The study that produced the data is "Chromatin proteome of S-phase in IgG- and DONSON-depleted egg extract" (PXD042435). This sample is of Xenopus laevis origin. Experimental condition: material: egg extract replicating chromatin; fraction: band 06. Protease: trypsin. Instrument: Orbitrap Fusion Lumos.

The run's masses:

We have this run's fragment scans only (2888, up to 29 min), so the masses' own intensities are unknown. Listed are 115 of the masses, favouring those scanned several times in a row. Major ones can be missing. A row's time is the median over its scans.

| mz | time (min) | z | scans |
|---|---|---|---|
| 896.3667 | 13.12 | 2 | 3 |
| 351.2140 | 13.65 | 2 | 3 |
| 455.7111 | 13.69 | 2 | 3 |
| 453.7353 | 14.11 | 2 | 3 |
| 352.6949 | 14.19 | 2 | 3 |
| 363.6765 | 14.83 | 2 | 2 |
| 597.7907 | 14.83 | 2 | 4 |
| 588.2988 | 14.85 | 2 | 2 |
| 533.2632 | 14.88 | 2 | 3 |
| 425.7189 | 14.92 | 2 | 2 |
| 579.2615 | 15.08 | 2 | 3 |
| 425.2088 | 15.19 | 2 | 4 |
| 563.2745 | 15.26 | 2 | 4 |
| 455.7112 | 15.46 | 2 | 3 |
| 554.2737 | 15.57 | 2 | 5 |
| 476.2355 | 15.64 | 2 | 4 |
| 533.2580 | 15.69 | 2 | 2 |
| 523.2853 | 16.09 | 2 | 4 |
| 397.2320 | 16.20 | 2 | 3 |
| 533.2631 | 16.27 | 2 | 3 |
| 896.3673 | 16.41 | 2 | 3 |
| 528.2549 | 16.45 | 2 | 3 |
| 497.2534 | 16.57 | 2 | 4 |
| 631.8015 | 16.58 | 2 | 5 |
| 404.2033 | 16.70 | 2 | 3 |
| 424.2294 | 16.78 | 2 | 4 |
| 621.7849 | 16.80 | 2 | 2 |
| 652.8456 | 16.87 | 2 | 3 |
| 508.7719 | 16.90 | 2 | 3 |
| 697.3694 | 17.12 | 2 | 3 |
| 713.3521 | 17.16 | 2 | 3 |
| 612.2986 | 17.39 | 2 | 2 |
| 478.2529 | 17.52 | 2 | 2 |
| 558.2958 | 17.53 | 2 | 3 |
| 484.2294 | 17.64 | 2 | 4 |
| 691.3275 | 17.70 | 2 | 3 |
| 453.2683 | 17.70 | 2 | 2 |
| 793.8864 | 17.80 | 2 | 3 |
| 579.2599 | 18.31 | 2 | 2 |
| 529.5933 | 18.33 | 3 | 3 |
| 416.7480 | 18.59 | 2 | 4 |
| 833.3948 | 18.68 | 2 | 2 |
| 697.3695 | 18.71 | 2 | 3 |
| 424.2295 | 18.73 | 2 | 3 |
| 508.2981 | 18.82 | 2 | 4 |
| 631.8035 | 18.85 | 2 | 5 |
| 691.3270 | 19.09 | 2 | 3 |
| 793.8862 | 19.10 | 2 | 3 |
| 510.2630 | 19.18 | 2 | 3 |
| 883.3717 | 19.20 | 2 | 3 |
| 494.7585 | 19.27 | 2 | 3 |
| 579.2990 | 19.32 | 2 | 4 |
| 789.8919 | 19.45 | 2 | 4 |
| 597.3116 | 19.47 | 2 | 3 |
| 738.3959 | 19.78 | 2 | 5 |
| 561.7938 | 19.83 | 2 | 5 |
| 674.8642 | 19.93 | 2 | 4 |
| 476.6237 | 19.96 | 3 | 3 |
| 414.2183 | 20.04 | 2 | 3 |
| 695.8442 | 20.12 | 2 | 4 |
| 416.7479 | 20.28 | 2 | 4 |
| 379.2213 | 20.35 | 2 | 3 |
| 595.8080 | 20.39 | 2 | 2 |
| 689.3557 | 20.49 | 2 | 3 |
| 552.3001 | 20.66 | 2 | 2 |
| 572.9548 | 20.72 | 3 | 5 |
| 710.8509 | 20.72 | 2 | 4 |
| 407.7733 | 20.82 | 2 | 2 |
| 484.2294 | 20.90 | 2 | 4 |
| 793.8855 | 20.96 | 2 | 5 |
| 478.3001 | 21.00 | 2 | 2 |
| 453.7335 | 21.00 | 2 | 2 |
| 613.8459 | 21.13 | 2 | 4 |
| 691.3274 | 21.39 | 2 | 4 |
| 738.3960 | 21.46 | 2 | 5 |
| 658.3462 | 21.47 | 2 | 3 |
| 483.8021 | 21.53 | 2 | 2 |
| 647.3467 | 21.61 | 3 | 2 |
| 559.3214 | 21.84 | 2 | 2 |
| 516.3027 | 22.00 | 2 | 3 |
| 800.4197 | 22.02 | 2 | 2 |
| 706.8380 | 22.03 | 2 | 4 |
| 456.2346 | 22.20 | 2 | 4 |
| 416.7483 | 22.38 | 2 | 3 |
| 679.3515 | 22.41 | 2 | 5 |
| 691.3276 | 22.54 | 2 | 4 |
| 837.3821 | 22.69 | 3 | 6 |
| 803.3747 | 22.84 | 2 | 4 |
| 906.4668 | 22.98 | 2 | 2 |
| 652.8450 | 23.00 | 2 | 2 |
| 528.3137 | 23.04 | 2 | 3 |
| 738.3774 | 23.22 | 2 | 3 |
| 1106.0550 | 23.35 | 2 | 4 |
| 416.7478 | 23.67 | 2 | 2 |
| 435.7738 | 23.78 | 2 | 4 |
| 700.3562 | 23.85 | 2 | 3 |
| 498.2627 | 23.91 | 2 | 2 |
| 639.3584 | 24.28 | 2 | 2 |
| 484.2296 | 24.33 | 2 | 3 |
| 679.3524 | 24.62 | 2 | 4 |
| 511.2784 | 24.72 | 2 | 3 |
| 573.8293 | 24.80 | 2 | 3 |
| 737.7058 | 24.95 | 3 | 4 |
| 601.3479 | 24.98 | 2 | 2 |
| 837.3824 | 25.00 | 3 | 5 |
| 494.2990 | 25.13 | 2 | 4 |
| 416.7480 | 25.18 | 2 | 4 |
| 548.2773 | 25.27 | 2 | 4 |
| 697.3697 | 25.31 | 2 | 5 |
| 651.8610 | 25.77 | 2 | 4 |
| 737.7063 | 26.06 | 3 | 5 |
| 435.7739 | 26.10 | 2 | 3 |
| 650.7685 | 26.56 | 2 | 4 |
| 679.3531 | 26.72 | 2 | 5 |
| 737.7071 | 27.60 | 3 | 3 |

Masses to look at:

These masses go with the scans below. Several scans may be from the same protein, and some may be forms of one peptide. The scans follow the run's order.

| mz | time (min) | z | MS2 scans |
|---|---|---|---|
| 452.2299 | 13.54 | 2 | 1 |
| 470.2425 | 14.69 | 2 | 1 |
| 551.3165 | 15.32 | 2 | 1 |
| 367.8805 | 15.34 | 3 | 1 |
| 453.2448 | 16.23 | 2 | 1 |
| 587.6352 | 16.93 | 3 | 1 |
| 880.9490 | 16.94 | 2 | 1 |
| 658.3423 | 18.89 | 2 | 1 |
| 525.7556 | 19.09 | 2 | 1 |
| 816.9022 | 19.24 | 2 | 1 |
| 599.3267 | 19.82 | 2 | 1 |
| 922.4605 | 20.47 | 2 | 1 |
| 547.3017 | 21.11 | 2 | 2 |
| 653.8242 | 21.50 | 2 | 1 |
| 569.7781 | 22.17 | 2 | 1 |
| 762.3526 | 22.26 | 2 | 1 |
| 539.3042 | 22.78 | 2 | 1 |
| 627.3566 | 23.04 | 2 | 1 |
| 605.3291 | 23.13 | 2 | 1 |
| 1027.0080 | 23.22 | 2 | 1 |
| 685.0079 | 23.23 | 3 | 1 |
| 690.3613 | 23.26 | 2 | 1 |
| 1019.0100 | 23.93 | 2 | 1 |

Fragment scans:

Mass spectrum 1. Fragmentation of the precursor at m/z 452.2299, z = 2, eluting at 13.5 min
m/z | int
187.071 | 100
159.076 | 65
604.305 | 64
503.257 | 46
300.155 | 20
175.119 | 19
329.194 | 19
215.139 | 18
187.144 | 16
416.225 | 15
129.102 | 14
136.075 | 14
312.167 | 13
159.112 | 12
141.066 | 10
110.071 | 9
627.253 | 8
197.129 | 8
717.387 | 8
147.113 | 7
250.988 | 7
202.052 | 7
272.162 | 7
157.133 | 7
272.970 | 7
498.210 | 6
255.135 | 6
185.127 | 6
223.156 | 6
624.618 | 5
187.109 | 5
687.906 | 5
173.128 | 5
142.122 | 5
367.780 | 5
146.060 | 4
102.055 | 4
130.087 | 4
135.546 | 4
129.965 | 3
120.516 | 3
Potential peptides:
1. DALTSSPGR [confident]
Fragment annotation: 187.071 [b2], 159.076 [a2], 604.305 [y6], 503.257 [y5], 300.155 [b3], 175.119 [y1], 329.194 [y3], 215.139 [internal LT], 187.144 [internal LT-CO], 416.225 [y4], 312.167 [y3-NH3], 197.129 [internal LT-H2O], 717.387 [y7], 272.162 [a3], 157.133 [internal AL-CO], 185.127 [internal AL]

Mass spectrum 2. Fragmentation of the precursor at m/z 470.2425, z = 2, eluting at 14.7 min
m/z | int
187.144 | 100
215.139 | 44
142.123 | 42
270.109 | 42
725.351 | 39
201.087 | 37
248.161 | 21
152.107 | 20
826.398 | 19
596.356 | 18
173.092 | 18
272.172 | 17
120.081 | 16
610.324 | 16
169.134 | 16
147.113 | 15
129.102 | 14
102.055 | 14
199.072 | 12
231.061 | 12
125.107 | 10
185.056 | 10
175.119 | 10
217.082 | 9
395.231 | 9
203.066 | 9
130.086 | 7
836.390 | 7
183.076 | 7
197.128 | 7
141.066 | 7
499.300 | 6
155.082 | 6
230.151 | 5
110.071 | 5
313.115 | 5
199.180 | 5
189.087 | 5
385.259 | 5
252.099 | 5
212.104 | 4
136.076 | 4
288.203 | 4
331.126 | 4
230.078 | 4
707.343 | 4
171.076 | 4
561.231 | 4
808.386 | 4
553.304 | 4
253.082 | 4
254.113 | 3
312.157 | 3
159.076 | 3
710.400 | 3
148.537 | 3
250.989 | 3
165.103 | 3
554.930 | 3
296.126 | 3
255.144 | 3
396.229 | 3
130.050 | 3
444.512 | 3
Potential peptides:
1. LTDGGTFTK [confident]
Fragment annotation: 187.144 [a2], 215.139 [b2], 725.351 [y7], 248.161 [y2], 826.398 [y8], 120.081 [Imm-F], 610.324 [y6], 147.113 [y1], 129.102 [y1-H2O], 199.072 [internal TD-H2O], 217.082 [internal TD], 395.231 [y3], 130.086 [y1-NH3], 197.128 [b2-H2O], 141.066 [internal GT-H2O], 230.151 [y2-H2O], 189.087 [internal TD-CO], 331.126 [internal TDGG], 230.078 [internal DGG], 707.343 [y7-H2O], 808.386 [y8-H2O], 553.304 [y5], 312.157 [b3-H2O], 159.076 [internal GT]

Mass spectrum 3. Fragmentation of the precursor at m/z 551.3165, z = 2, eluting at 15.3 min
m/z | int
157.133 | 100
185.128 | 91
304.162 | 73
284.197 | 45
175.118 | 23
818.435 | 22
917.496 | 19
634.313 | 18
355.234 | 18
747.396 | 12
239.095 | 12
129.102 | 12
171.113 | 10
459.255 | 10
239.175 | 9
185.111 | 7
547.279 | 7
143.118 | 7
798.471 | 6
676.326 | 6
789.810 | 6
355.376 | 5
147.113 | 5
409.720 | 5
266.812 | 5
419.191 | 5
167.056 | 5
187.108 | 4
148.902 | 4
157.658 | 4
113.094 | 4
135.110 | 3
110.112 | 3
Potential peptides:
1. AIVALSKDER [confident]
Fragment annotation: 157.133 [a2], 185.128 [b2], 304.162 [y2], 284.197 [b3], 175.118 [y1], 818.435 [y7], 917.496 [y8], 634.313 [y5], 355.234 [b4], 747.396 [y6], 171.113 [internal VA], 459.255 [y8^2], 547.279 [y4], 143.118 [internal VA-CO], 798.471 [b8], 409.720 [y7^2], 419.191 [y3]

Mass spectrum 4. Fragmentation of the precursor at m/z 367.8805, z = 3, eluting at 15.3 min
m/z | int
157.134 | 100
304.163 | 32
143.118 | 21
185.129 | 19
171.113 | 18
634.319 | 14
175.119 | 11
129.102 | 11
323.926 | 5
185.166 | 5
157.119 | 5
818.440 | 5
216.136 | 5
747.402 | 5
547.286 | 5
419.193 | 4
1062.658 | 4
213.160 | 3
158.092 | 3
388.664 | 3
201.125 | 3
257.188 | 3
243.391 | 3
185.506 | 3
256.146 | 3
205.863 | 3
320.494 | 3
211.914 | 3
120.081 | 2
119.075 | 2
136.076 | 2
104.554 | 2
Same neutral mass as scan 3, at another charge and at about the same time. Shared peaks include scan 3's b2, y1, y2, y3, y4, y5, y6 and y7.
Potential peptides:
1. AIVALSKDER [confident]
Fragment annotation: 157.134 [a2], 304.163 [y2], 143.118 [internal VA-CO], 185.129 [b2], 171.113 [internal VA], 634.319 [y5], 175.119 [y1], 185.166 [internal IV-CO], 818.440 [y7], 216.136 [internal SK], 747.402 [y6], 547.286 [y4], 419.193 [y3], 213.160 [internal IV], 158.092 [y1-NH3], 201.125 [internal LS]

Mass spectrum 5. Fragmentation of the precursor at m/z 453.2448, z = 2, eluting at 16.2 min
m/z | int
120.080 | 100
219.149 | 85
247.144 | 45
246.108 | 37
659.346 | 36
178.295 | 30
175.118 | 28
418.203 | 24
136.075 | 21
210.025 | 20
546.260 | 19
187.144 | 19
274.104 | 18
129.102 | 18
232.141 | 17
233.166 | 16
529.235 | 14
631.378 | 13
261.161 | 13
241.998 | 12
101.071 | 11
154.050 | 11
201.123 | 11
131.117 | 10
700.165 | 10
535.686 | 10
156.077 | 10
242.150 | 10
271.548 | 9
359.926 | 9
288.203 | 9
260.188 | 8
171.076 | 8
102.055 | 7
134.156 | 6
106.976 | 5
Potential peptides:
1. VFLQGEGR [confident]
Fragment annotation: 120.080 [Imm-F], 219.149 [a2], 247.144 [b2], 659.346 [y6], 175.118 [y1], 418.203 [y4], 546.260 [y5], 232.141 [y2], 233.166 [internal FL-CO], 529.235 [y5-NH3], 261.161 [internal FL], 101.071 [Imm-Q], 242.150 [internal LQ], 102.055 [Imm-E]

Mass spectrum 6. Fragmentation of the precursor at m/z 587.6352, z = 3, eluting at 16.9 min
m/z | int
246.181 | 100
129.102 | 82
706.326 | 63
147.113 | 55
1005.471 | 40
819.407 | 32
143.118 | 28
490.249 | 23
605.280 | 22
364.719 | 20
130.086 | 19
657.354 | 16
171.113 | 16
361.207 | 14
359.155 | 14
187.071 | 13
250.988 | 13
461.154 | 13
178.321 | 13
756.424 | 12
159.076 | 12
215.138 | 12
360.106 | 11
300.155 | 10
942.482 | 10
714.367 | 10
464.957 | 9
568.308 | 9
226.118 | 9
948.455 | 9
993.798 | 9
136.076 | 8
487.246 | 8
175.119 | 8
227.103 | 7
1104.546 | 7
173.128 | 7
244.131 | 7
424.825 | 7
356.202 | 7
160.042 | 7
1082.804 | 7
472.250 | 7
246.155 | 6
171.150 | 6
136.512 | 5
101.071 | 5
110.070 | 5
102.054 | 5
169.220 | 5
Potential peptides:
1. KDDKVAVGELTDEDVK [confident]
Fragment annotation: 246.181 [y2], 129.102 [y1-H2O], 706.326 [y6], 147.113 [y1], 1005.471 [y9], 819.407 [y7], 143.118 [internal VA-CO], 490.249 [y4], 605.280 [y5], 130.086 [y1-NH3], 657.354 [b6], 171.113 [internal VA], 361.207 [y3], 359.155 [b3], 187.071 [internal GE], 756.424 [b7], 159.076 [internal GE-CO], 215.138 [internal LT], 360.106 [internal DED], 300.155 [internal GEL], 942.482 [b9], 568.308 [b5-H2O], 226.118 [b2-H2O], 948.455 [y8], 487.246 [b4], 227.103 [b2-NH3], 1104.546 [y10], 244.131 [b2], 102.054 [Imm-E]

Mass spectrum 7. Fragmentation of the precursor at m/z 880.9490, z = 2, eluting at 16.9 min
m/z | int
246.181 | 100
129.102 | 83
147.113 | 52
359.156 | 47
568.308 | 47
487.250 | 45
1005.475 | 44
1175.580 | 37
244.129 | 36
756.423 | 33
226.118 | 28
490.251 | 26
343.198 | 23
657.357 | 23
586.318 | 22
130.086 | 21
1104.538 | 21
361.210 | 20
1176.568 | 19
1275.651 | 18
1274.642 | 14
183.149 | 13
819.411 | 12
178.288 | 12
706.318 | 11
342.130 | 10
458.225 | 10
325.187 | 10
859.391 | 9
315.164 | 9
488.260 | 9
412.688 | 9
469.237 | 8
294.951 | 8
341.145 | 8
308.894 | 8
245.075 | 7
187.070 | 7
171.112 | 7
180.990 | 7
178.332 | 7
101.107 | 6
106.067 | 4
The same neutral mass as scan 6, in a different charge state and at about the same time. The peaks in common include that scan's y1, y2, y3, y4, y6, y7, y9 and y10.
Potential peptides:
1. KDDKVAVGELTDEDVK [fairly confident]
2. DKDKVAVGELTDEDVK [doubtful]
The peaks leave doubt about the order of one residue pair.
Fragment annotation for the first candidate: 246.181 [y2], 129.102 [y1-H2O], 147.113 [y1], 359.156 [b3], 568.308 [b5-H2O], 487.250 [b4], 1005.475 [y9], 1175.580 [y11], 244.129 [b2], 756.423 [b7], 226.118 [b2-H2O], 490.251 [y4], 343.198 [y3-H2O], 657.357 [b6], 586.318 [b5], 130.086 [y1-NH3], 1104.538 [y10], 361.210 [y3], 1275.651 [y12 M+1], 1274.642 [y12], 819.411 [y7], 706.318 [y6], 342.130 [b3-NH3], 458.225 [internal DDKV], 469.237 [b4-H2O], 341.145 [b3-H2O], 245.075 [internal DE], 187.070 [internal GE], 171.112 [internal VA], 101.107 [a1]

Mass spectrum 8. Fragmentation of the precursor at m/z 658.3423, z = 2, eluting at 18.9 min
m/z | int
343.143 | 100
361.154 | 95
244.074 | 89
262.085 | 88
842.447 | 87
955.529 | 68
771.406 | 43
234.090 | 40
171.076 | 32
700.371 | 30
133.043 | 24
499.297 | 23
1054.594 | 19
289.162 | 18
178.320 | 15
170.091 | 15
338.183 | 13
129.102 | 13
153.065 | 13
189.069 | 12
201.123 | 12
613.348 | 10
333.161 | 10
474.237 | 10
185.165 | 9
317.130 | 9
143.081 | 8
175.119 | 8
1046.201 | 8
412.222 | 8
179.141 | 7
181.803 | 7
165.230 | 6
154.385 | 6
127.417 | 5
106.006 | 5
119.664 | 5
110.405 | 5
Potential peptides:
1. C[+57.0215]TVIAASNPIGGR [confident]
Fragment annotation: 343.143 [b3-H2O], 361.154 [b3], 244.074 [b2-H2O], 262.085 [b2], 842.447 [y9], 955.529 [y10], 771.406 [y8], 234.090 [a2], 700.371 [y7], 133.043 [a1], 499.297 [y5], 1054.594 [y11], 289.162 [y3], 201.123 [internal TV], 333.161 [a3], 474.237 [b4], 143.081 [internal AA], 175.119 [y1], 412.222 [internal SNPI]

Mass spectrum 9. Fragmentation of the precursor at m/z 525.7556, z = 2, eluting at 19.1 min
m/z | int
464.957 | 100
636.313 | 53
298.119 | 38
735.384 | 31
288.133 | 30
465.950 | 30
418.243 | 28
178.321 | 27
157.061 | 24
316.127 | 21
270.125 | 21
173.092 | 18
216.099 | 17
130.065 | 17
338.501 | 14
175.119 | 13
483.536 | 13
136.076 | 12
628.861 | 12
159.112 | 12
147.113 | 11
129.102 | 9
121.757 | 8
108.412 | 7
Potential peptides:
1. EWVSMAATR [confident]
Fragment annotation: 636.313 [y6], 298.119 [b2-H2O], 735.384 [y7], 288.133 [a2], 418.243 [y4], 316.127 [b2], 175.119 [y1]

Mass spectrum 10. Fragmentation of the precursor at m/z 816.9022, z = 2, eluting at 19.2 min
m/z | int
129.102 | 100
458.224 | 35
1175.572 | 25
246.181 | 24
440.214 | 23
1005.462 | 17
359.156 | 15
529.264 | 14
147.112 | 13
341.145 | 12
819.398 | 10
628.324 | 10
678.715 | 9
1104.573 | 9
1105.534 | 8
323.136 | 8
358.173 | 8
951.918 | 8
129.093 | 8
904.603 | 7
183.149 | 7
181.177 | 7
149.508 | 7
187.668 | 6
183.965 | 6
Against scan 7, this peptide measures about 128.09 Da lighter. Shared peaks include scan 7's y1, y2, y7, y9 and y11. Moved by the same mass: scan 7's b4 to 359.156 (b3 here), b5 to 458.224 (b4 here), b6 to 529.264 (b5 here), b7 to 628.324 (b6 here).
Potential peptides:
1. DDKVAVGELTDEDVK [confident]
Fragment annotation: 129.102 [y1-H2O], 458.224 [b4], 1175.572 [y11], 246.181 [y2], 440.214 [b4-H2O], 1005.462 [y9], 359.156 [b3], 529.264 [b5], 147.112 [y1], 341.145 [b3-H2O], 819.398 [y7], 628.324 [b6]

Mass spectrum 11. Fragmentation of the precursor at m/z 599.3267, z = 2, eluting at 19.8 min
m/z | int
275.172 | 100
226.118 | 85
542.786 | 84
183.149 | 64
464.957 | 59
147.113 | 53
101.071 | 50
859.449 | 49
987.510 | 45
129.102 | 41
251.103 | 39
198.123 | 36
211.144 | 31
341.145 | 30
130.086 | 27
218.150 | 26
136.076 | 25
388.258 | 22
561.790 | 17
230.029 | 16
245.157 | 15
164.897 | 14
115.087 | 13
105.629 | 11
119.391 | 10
Potential peptides:
1. LPQDENLLGAK [confident]
Fragment annotation: 275.172 [y3], 226.118 [internal PQ], 542.786 [y10^2], 183.149 [a2], 147.113 [y1], 101.071 [Imm-Q], 859.449 [y8], 987.510 [y9], 129.102 [y1-H2O], 198.123 [internal PQ-CO], 211.144 [b2], 341.145 [internal PQD], 130.086 [y1-NH3], 218.150 [y2], 388.258 [y4]

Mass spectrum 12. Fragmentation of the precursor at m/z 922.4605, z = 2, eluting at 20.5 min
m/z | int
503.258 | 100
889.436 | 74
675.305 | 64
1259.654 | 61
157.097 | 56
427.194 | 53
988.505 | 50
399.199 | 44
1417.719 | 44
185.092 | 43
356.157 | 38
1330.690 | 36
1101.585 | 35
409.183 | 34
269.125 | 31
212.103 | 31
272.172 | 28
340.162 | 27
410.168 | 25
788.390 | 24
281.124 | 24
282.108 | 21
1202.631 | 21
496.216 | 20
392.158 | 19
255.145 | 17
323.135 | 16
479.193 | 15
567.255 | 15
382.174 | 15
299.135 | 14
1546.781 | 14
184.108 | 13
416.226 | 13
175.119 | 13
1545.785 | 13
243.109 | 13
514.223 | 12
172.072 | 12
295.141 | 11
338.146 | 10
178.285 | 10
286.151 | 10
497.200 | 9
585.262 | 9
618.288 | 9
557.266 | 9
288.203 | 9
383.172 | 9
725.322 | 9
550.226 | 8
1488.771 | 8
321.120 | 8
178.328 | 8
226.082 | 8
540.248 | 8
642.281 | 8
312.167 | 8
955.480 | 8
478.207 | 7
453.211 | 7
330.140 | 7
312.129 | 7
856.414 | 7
Potential peptides:
1. SPNGASAGTLVTIGDSGSPR [confident]
Fragment annotation: 503.258 [y5], 889.436 [y9], 675.305 [y7], 1259.654 [y13], 157.097 [a2], 427.194 [b5], 988.505 [y10], 399.199 [y4-NH3], 1417.719 [y15], 185.092 [b2], 356.157 [b4], 1330.690 [y14], 1101.585 [y11], 409.183 [b5-H2O], 269.125 [internal PNG], 212.103 [internal PN], 272.172 [y2], 340.162 [internal PNGA], 410.168 [b5-NH3], 788.390 [y8], 281.124 [b3-H2O], 282.108 [b3-NH3], 1202.631 [y12], 496.216 [b6-H2O], 255.145 [y2-NH3], 567.255 [b7-H2O], 299.135 [b3], 1546.781 [y17 M+1], 184.108 [internal PN-CO], 416.226 [y4], 175.119 [y1], 1545.785 [y17], 243.109 [internal NGA], 514.223 [b6], 172.072 [internal NG], 338.146 [b4-H2O], 497.200 [b6-NH3], 585.262 [b7], 618.288 [y6], 557.266 [a7], 725.322 [b9-H2O], 1488.771 [y16], 642.281 [b8], 955.480 [b11], 330.140 [internal NGAS], 856.414 [b10]

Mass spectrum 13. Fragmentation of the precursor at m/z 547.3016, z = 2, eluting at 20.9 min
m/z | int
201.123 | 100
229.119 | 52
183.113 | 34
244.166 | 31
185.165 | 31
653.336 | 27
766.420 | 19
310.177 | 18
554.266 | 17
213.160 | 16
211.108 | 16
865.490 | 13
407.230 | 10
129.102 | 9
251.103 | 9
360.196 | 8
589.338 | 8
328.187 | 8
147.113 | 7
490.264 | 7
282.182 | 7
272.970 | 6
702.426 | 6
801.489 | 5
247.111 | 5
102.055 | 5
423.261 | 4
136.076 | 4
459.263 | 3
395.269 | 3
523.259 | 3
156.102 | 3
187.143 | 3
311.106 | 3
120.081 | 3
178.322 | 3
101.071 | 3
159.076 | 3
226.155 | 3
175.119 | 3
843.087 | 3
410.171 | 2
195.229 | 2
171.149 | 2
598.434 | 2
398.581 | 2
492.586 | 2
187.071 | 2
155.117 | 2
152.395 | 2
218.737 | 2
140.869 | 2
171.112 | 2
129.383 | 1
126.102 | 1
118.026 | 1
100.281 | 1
Potential peptides:
1. EVVLVM[+15.9949]YPK [confident]
Fragment annotation: 201.123 [a2], 229.119 [b2], 244.166 [y2], 185.165 [internal VL-CO], 653.336 [y5], 766.420 [y6], 310.177 [b3-H2O], 554.266 [y4], 213.160 [internal VL], 211.108 [b2-H2O], 865.490 [y7], 407.230 [y3], 129.102 [y1-H2O], 360.196 [internal LVM[+15.9949]], 589.338 [y5-CH4SO], 328.187 [b3], 147.113 [y1], 490.264 [y4-CH4SO], 702.426 [y6-CH4SO], 801.489 [y7-CH4SO], 247.111 [internal VM[+15.9949]], 102.055 [a1], 423.261 [b4-H2O], 136.076 [Imm-Y], 459.263 [internal VLVM[+15.9949]], 523.259 [internal LVM[+15.9949]Y], 311.106 [internal M[+15.9949]Y], 226.155 [y2-H2O]

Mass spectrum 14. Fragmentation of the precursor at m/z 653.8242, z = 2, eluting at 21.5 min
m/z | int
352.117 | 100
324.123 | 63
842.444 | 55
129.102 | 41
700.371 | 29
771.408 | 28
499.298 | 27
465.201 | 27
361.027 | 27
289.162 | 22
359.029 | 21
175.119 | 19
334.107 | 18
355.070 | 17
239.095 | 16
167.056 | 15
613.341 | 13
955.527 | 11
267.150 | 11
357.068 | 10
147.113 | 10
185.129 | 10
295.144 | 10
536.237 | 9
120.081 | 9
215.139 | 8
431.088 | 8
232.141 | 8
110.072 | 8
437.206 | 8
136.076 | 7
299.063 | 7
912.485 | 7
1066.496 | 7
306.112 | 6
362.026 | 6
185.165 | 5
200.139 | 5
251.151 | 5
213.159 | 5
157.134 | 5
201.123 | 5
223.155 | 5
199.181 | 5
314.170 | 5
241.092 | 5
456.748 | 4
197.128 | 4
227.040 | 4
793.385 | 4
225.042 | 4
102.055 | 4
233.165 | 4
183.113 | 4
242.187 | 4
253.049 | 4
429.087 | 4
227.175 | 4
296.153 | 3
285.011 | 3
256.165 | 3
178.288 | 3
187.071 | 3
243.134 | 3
Compared with scan 8, this peptide measures about 9.04 Da lighter. Shared peaks include scan 8's y1, y3, y5, y7, y8, y9 and y10. Shifted by that mass: that scan's b2 to 253.049, b3 to 352.117, b4 to 465.201.
Potential peptides:
1. C[+47.9847]TVIAASNPIGGR [fairly confident]
Fragment annotation: 352.117 [b3], 324.123 [a3], 842.444 [y9], 700.371 [y7], 771.408 [y8], 499.298 [y5], 465.201 [b4], 289.162 [y3], 175.119 [y1], 334.107 [b3-H2O], 613.341 [y6], 955.527 [y10], 185.129 [internal IA], 536.237 [b5], 232.141 [y2], 437.206 [a4], 185.165 [internal VI-CO], 213.159 [internal VI], 157.134 [internal IA-CO], 201.123 [internal TV], 183.113 [internal TV-H2O], 253.049 [b2], 256.165 [internal IAA]

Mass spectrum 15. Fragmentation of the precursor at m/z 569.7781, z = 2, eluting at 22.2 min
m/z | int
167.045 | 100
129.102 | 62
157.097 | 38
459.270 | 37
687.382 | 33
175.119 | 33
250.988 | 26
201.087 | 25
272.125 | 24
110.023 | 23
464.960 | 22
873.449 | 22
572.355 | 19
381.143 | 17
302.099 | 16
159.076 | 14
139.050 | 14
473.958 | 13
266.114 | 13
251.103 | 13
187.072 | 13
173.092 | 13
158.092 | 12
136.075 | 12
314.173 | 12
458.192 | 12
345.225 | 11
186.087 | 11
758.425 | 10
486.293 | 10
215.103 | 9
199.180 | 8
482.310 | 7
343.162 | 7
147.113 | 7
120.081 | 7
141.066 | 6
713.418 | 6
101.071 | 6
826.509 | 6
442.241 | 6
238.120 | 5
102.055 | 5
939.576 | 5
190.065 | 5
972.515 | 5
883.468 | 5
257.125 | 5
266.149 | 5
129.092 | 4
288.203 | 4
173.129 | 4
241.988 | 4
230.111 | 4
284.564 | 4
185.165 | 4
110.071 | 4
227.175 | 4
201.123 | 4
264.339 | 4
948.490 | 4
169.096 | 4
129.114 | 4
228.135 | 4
Potential peptides: no confident match

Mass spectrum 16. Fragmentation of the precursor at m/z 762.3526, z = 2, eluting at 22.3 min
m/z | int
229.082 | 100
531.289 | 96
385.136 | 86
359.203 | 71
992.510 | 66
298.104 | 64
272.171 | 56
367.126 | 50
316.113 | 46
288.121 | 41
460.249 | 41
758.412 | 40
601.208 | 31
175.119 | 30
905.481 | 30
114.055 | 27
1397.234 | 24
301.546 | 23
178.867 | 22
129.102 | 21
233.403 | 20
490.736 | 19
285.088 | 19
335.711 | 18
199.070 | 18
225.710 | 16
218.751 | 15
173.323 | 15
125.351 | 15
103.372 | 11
Potential peptides:
1. [+42.0106]-ADSSESFNIATSPR [confident]
Fragment annotation: 229.082 [b2], 531.289 [y5], 385.136 [b4-H2O], 359.203 [y3], 992.510 [y9], 298.104 [b3-H2O], 272.171 [y2], 316.113 [b3], 288.121 [a3], 460.249 [y4], 758.412 [y7], 601.208 [b6-H2O], 175.119 [y1], 905.481 [y8], 114.055 [b1]

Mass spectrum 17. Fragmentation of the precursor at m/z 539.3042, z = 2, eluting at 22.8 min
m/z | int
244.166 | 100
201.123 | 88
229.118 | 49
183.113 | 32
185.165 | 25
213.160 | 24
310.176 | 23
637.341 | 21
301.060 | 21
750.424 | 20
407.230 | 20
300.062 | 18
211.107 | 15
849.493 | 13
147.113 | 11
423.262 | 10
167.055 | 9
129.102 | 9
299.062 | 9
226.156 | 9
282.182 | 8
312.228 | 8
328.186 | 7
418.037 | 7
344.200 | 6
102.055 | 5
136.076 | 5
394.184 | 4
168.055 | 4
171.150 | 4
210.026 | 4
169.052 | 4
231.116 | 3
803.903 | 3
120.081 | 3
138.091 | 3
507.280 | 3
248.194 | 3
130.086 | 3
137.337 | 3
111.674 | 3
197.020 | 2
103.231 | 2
Relative to scan 13, the neutral mass is about 15.99 Da lighter. Shared peaks include scan 13's b2, b3, y1, y2 and y3. Shifted by that mass: scan 13's y5 to 637.341, y6 to 750.424, y7 to 849.493.
Potential peptides:
1. EVVLVMYPK [confident]
Fragment annotation: 244.166 [y2], 201.123 [a2], 229.118 [b2], 185.165 [internal VL-CO], 213.160 [internal VL], 310.176 [b3-H2O], 637.341 [y5], 750.424 [y6], 407.230 [y3], 211.107 [b2-H2O], 849.493 [y7], 147.113 [y1], 423.262 [b4-H2O], 129.102 [y1-H2O], 226.156 [y2-H2O], 312.228 [internal VVL], 328.186 [b3], 344.200 [internal LVM], 102.055 [a1], 136.076 [Imm-Y], 231.116 [internal VM], 130.086 [y1-NH3]

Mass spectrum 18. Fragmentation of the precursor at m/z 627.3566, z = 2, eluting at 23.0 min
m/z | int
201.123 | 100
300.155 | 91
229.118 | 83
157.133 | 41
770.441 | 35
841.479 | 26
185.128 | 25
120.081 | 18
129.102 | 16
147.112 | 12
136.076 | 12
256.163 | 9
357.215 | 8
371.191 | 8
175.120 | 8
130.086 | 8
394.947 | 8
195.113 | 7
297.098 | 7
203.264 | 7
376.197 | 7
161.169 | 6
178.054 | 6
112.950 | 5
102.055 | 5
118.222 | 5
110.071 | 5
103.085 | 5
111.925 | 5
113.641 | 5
Potential peptides:
1. DIALAGPELQVK [confident]
Fragment annotation: 201.123 [a2], 300.155 [b3], 229.118 [b2], 157.133 [internal IA-CO], 770.441 [y7], 841.479 [y8], 185.128 [internal IA], 129.102 [y1-H2O], 147.112 [y1], 357.215 [y6^2], 371.191 [internal ELQ], 130.086 [y1-NH3], 102.055 [Imm-E]

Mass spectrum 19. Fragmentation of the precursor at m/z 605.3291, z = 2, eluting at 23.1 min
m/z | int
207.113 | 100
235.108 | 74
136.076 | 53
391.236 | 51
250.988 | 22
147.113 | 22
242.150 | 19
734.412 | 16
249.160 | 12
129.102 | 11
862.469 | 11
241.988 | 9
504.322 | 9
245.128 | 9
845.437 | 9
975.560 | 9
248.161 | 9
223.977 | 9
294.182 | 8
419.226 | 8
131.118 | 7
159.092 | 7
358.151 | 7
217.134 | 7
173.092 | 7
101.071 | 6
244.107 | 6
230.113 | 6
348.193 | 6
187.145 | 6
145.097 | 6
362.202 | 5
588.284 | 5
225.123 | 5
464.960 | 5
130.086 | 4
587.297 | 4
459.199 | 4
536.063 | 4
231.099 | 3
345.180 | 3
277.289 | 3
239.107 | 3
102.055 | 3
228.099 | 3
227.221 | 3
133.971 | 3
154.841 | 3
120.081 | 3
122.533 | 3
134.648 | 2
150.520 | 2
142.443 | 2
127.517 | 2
Potential peptides:
1. AYIQTELPFK [confident]
Fragment annotation: 207.113 [a2], 235.108 [b2], 136.076 [Imm-Y], 391.236 [y3], 147.113 [y1], 242.150 [internal IQ], 734.412 [y6], 129.102 [y1-H2O], 862.469 [y7], 504.322 [y4], 245.128 [internal PF], 845.437 [y7-NH3], 975.560 [y8], 294.182 [y2], 217.134 [internal PF-CO], 101.071 [Imm-Q], 230.113 [internal QT], 348.193 [b3], 130.086 [y1-NH3], 231.099 [internal TE], 102.055 [Imm-E], 120.081 [Imm-F]

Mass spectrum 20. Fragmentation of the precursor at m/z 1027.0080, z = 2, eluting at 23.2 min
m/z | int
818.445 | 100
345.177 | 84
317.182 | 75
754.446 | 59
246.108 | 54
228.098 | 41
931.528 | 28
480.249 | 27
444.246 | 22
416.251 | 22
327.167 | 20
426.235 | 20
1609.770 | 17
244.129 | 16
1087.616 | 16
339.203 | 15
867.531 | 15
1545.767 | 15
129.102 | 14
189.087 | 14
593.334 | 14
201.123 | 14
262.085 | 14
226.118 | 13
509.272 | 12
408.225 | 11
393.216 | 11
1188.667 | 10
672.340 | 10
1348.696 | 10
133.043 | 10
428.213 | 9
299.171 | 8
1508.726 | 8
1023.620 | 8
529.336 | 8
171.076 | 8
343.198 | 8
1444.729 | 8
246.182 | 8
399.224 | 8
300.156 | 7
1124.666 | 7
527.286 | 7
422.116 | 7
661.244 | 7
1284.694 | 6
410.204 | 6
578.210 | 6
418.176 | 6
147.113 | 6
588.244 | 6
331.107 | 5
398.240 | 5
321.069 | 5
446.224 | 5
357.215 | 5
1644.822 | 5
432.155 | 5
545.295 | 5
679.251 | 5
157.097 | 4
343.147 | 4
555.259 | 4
Potential peptides:
1. TSGVVTC[+57.0215]C[+57.0215]TGVLPQLSM[+15.9949]VK [confident]
Fragment annotation: 818.445 [y7], 345.177 [b4], 317.182 [a4], 754.446 [y7-CH4SO], 246.108 [b3], 228.098 [b3-H2O], 931.528 [y8], 480.249 [y4], 444.246 [b5], 416.251 [a5], 327.167 [b4-H2O], 426.235 [b5-H2O], 1609.770 [y14], 244.129 [internal SGV], 1087.616 [y10], 339.203 [internal LPQ], 867.531 [y8-CH4SO], 1545.767 [y14-CH4SO], 129.102 [y1-H2O], 189.087 [b2], 593.334 [y5], 201.123 [internal VT], 262.085 [internal TC[+57.0215]], 226.118 [internal PQ], 393.216 [y3], 1188.667 [y11], 672.340 [internal PQLSM[+15.9949]V], 1348.696 [y12], 133.043 [Imm-C(cam)], 1508.726 [y13], 1023.620 [y10-CH4SO], 529.336 [y5-CH4SO], 171.076 [b2-H2O], 343.198 [internal SGVV], 1444.729 [y13-CH4SO], 246.182 [y2], 1124.666 [y11-CH4SO], 527.286 [b6-H2O], 422.116 [internal TC[+57.0215]C[+57.0215]], 1284.694 [y12-CH4SO], 418.176 [internal C[+57.0215]TGV], 147.113 [y1], 321.069 [internal C[+57.0215]C[+57.0215]], 357.215 [internal GVVT], 545.295 [b6], 157.097 [internal GV]

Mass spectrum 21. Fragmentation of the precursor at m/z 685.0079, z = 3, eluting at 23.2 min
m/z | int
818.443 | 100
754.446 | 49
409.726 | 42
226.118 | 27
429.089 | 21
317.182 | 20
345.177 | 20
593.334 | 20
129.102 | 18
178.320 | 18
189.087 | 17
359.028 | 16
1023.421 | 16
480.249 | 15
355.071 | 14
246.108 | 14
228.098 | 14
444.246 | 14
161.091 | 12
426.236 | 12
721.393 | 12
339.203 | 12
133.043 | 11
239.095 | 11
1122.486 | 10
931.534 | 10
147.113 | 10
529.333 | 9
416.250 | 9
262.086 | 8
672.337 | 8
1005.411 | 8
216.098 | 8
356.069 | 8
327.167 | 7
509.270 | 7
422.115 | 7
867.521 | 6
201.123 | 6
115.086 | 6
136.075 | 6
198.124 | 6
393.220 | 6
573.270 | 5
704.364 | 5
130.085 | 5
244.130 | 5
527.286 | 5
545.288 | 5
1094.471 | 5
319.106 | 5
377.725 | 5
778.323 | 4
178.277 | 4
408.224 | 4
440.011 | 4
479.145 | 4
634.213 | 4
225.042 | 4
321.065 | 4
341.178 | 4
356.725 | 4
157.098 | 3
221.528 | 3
Same neutral mass as scan 20, at another charge and at about the same time. The peaks in common include that scan's b5, b6, y1, y3, y4, y5, y7 and y8.
Potential peptides:
1. TSGVVTC[+57.0215]C[+57.0215]TGVLPQLSM[+15.9949]VK [confident]
Fragment annotation: 818.443 [y7], 754.446 [y7-CH4SO], 409.726 [y7^2], 226.118 [internal PQ], 317.182 [a4], 345.177 [b4], 593.334 [y5], 129.102 [y1-H2O], 189.087 [b2], 1023.421 [b10], 480.249 [y4], 246.108 [b3], 228.098 [b3-H2O], 444.246 [b5], 161.091 [a2], 426.236 [b5-H2O], 721.393 [y6], 339.203 [internal LPQ], 133.043 [Imm-C(cam)], 1122.486 [b11], 931.534 [y8], 147.113 [y1], 529.333 [y5-CH4SO], 416.250 [a5], 262.086 [internal TC[+57.0215]], 672.337 [internal PQLSM[+15.9949]V], 1005.411 [b10-H2O], 327.167 [b4-H2O], 422.115 [internal TC[+57.0215]C[+57.0215]], 201.123 [internal VT], 198.124 [internal PQ-CO], 393.220 [y3], 573.270 [internal PQLSM[+15.9949]], 704.364 [y6-NH3], 130.085 [y1-NH3], 244.130 [internal SGV], 527.286 [b6-H2O], 545.288 [b6], 319.106 [internal C[+57.0215]TG], 377.725 [y7-CH4SO^2], 157.098 [internal GV]

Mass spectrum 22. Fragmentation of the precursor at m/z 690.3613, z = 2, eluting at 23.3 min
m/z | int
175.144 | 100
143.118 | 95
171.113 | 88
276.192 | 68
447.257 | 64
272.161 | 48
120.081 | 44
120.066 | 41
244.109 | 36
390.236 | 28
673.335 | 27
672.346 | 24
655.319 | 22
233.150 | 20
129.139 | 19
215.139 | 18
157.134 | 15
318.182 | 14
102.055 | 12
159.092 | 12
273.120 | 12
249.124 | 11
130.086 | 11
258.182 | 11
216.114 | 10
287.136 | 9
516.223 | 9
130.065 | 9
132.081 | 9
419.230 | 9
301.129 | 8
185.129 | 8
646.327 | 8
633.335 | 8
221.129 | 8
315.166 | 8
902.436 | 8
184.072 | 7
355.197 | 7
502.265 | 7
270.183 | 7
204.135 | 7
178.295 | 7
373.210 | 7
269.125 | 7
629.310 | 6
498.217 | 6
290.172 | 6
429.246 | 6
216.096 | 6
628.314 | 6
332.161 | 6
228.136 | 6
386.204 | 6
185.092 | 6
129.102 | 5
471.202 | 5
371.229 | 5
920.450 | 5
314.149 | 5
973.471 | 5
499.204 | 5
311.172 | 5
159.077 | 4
Potential peptides:
1. AVFTTGQGASAVGLT [confident]
Fragment annotation: 143.118 [a2], 171.113 [b2], 272.161 [y3-H2O], 120.081 [Imm-F], 120.066 [y1], 233.150 [y2], 215.139 [y2-H2O], 318.182 [b3], 102.055 [y1-H2O], 287.136 [internal TGQ], 419.230 [b4], 315.166 [internal SAVG], 902.436 [b10-H2O], 502.265 [b5-H2O], 270.183 [internal VGL], 269.125 [internal TGQ-H2O], 290.172 [y3], 216.096 [internal GAS], 228.136 [internal AVG], 371.229 [y4-H2O], 920.450 [b10], 314.149 [internal GQGA], 973.471 [b11-H2O]

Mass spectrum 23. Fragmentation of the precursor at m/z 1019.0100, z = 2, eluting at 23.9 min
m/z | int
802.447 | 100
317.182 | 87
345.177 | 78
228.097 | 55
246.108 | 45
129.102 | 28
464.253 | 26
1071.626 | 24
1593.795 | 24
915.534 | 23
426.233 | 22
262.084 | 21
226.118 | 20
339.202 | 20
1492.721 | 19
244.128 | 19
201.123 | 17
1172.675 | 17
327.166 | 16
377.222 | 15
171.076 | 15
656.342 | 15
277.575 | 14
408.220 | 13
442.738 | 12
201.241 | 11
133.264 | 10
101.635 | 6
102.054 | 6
Against scan 20, this peptide measures about 16.00 Da lighter. Recurring here: that scan's b3 and b4. Shifted by that mass: that scan's y3 to 377.222, y4 to 464.253, y7 to 802.447, y8 to 915.534, y10 to 1071.626.
Potential peptides:
1. TSGVVTC[+57.0215]C[+57.0215]TGVLPQLSMVK [confident]
Fragment annotation: 802.447 [y7], 317.182 [a4], 345.177 [b4], 228.097 [b3-H2O], 246.108 [b3], 129.102 [y1-H2O], 464.253 [y4], 1071.626 [y10], 1593.795 [y14], 915.534 [y8], 426.233 [b5-H2O], 262.084 [internal TC[+57.0215]], 226.118 [internal PQ], 339.202 [internal LPQ], 1492.721 [y13], 244.128 [internal SGV], 201.123 [internal VT], 1172.675 [y11], 327.166 [b4-H2O], 377.222 [y3], 171.076 [b2-H2O], 656.342 [internal PQLSMV]

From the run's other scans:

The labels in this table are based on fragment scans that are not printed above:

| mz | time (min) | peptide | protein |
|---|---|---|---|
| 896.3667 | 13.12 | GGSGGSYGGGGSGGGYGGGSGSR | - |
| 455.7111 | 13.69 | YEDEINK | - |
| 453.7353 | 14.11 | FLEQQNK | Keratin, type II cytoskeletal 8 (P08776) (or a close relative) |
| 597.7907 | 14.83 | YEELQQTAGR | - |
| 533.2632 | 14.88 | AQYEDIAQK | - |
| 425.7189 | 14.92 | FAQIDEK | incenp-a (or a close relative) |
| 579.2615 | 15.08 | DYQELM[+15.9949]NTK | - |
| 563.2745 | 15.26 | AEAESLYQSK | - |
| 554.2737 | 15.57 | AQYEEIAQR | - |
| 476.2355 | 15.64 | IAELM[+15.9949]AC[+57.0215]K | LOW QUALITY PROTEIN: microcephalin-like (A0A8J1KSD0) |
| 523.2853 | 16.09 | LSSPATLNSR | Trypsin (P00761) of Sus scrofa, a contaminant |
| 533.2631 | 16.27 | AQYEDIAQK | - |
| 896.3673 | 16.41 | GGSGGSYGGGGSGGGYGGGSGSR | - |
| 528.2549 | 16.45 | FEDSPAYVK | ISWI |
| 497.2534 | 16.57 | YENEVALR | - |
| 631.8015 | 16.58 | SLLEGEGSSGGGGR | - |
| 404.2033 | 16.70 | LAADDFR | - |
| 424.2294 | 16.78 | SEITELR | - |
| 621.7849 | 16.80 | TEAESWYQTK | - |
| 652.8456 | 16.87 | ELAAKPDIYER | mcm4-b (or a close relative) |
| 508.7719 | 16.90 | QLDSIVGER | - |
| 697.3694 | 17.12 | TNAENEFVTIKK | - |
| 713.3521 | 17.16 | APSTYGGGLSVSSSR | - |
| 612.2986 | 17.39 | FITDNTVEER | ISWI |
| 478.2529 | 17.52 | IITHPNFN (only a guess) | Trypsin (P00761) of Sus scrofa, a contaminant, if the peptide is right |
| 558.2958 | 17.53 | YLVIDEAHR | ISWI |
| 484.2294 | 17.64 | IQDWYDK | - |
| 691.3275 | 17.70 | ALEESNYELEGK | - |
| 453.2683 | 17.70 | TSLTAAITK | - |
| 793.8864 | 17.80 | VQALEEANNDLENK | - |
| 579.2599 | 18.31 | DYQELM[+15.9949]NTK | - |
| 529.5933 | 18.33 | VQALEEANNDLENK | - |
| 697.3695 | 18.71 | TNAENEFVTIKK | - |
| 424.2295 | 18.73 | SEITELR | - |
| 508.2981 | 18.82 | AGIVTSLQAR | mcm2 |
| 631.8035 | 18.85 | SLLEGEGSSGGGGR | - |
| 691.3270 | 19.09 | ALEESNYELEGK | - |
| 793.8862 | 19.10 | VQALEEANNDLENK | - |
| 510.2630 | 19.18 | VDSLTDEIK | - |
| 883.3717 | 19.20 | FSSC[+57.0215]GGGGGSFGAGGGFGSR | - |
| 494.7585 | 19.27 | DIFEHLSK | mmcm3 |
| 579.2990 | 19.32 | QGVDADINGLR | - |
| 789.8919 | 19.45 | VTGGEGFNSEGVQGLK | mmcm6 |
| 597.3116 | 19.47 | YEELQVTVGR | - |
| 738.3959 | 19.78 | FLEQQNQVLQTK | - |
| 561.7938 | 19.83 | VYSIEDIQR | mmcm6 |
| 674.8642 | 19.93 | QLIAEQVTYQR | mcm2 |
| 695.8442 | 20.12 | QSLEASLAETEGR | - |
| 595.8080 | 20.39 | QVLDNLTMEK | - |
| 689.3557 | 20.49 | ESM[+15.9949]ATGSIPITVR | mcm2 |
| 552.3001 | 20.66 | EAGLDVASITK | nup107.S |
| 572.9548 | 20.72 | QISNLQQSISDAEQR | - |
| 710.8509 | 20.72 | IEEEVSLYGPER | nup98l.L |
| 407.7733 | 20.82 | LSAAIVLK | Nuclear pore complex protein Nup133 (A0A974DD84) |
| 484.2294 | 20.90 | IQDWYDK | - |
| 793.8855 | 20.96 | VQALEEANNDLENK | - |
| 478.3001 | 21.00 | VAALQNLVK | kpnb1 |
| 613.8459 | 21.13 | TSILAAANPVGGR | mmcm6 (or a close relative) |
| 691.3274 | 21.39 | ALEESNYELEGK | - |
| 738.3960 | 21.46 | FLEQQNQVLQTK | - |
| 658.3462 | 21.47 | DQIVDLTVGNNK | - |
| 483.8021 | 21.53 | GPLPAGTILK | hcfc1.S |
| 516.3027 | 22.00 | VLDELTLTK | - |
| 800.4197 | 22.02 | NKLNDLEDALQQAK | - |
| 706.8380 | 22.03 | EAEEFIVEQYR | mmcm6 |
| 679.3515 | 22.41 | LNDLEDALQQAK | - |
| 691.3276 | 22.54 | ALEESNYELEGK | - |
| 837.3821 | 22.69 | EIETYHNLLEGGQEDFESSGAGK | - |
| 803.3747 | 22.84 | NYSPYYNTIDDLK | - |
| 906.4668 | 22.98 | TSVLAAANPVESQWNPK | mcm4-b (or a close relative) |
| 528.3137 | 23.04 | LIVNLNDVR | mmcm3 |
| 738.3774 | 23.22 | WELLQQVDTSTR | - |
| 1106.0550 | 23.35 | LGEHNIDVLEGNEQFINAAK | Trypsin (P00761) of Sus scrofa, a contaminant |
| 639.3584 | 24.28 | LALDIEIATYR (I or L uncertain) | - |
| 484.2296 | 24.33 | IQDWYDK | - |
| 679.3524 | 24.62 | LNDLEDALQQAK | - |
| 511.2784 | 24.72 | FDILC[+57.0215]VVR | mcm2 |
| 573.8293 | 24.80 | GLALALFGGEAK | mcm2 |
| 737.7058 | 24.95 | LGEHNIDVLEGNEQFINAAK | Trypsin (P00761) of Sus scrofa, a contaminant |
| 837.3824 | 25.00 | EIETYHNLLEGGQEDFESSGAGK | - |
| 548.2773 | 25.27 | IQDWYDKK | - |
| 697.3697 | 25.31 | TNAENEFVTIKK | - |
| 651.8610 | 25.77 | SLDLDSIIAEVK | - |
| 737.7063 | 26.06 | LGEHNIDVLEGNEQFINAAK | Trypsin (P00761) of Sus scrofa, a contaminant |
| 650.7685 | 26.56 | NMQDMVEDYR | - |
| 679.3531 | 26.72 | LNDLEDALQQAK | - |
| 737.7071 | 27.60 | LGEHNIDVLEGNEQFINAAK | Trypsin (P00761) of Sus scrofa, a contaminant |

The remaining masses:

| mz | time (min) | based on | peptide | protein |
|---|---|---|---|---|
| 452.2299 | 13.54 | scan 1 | DALTSSPGR | mcm2 |
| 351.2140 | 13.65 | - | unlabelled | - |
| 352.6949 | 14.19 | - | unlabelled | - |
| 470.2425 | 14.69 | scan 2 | LTDGGTFTK | wiz.L |
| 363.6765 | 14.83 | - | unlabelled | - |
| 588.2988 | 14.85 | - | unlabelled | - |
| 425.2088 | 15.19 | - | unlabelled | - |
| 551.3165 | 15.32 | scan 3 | AIVALSKDER | mcm2 |
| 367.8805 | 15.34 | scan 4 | AIVALSKDER | mcm2 |
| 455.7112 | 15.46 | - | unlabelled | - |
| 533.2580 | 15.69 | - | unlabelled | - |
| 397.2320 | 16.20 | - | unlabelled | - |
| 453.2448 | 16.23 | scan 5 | VFLQGEGR | wiz.L |
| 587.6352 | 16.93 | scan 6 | KDDKVAVGELTDEDVK | mcm2 |
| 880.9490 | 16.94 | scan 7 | KDDKVAVGELTDEDVK | mcm2 |
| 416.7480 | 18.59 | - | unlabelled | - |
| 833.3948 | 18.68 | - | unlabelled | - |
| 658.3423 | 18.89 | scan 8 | C[+57.0215]TVIAASNPIGGR | mcm2 |
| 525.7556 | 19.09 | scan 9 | EWVSMAATR | mcm2 |
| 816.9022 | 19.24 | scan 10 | DDKVAVGELTDEDVK | mcm2 |
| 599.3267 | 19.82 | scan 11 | LPQDENLLGAK | wiz.L |
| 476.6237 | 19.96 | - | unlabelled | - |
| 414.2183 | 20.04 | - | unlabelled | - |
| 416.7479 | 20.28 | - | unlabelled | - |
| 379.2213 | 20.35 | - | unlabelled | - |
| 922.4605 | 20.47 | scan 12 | SPNGASAGTLVTIGDSGSPR | wiz.L |
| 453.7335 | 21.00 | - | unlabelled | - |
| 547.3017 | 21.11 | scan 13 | EVVLVM[+15.9949]YPK | mcm2 |
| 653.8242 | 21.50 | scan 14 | C[+47.9847]TVIAASNPIGGR | mcm2 |
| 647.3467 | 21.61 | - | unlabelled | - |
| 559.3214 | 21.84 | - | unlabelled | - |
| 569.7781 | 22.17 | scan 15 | unlabelled | - |
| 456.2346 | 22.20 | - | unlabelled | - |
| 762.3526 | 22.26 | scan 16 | [+42.0106]-ADSSESFNIATSPR | mcm2 |
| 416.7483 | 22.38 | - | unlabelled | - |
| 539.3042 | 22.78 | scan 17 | EVVLVMYPK | mcm2 |
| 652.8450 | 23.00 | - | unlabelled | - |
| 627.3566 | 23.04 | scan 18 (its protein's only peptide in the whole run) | DIALAGPELQVK | mvp (rests on one peptide) |
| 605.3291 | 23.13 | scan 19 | AYIQTELPFK | wiz.L |
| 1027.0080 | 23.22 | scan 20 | TSGVVTC[+57.0215]C[+57.0215]TGVLPQLSM[+15.9949]VK | mcm2 |
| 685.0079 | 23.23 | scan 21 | TSGVVTC[+57.0215]C[+57.0215]TGVLPQLSM[+15.9949]VK | mcm2 |
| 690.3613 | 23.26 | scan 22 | AVFTTGQGASAVGLT | mcm2 |
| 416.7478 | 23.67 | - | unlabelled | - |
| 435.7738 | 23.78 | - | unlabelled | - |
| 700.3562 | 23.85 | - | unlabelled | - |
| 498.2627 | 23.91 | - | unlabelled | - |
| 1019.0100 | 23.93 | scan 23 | TSGVVTC[+57.0215]C[+57.0215]TGVLPQLSMVK | mcm2 |
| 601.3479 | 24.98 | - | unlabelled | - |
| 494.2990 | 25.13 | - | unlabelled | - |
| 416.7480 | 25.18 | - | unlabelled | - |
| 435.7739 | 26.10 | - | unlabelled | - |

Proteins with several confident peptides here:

- Scans 1, 3, 4, 6, 7, 8, 9, 10, 13, 14, 16, 17, 20, 21, 22 and 23: 10 peptides of DNA replication licensing factor mcm2 (mcm2, P55861). These scans cover residues 2-15, 21-29, 169-177, 250-258, 293-311, 432-457, 528-542 and 609-621 of its 886 residues.
- Scans 2, 5, 11, 12 and 19: 5 peptides of Protein Wiz isoform X1 (wiz.L, A0A8J0ULA0). These scans cover residues 179-189, 315-323, 369-388, 782-789 and 876-885 of its 1129 residues.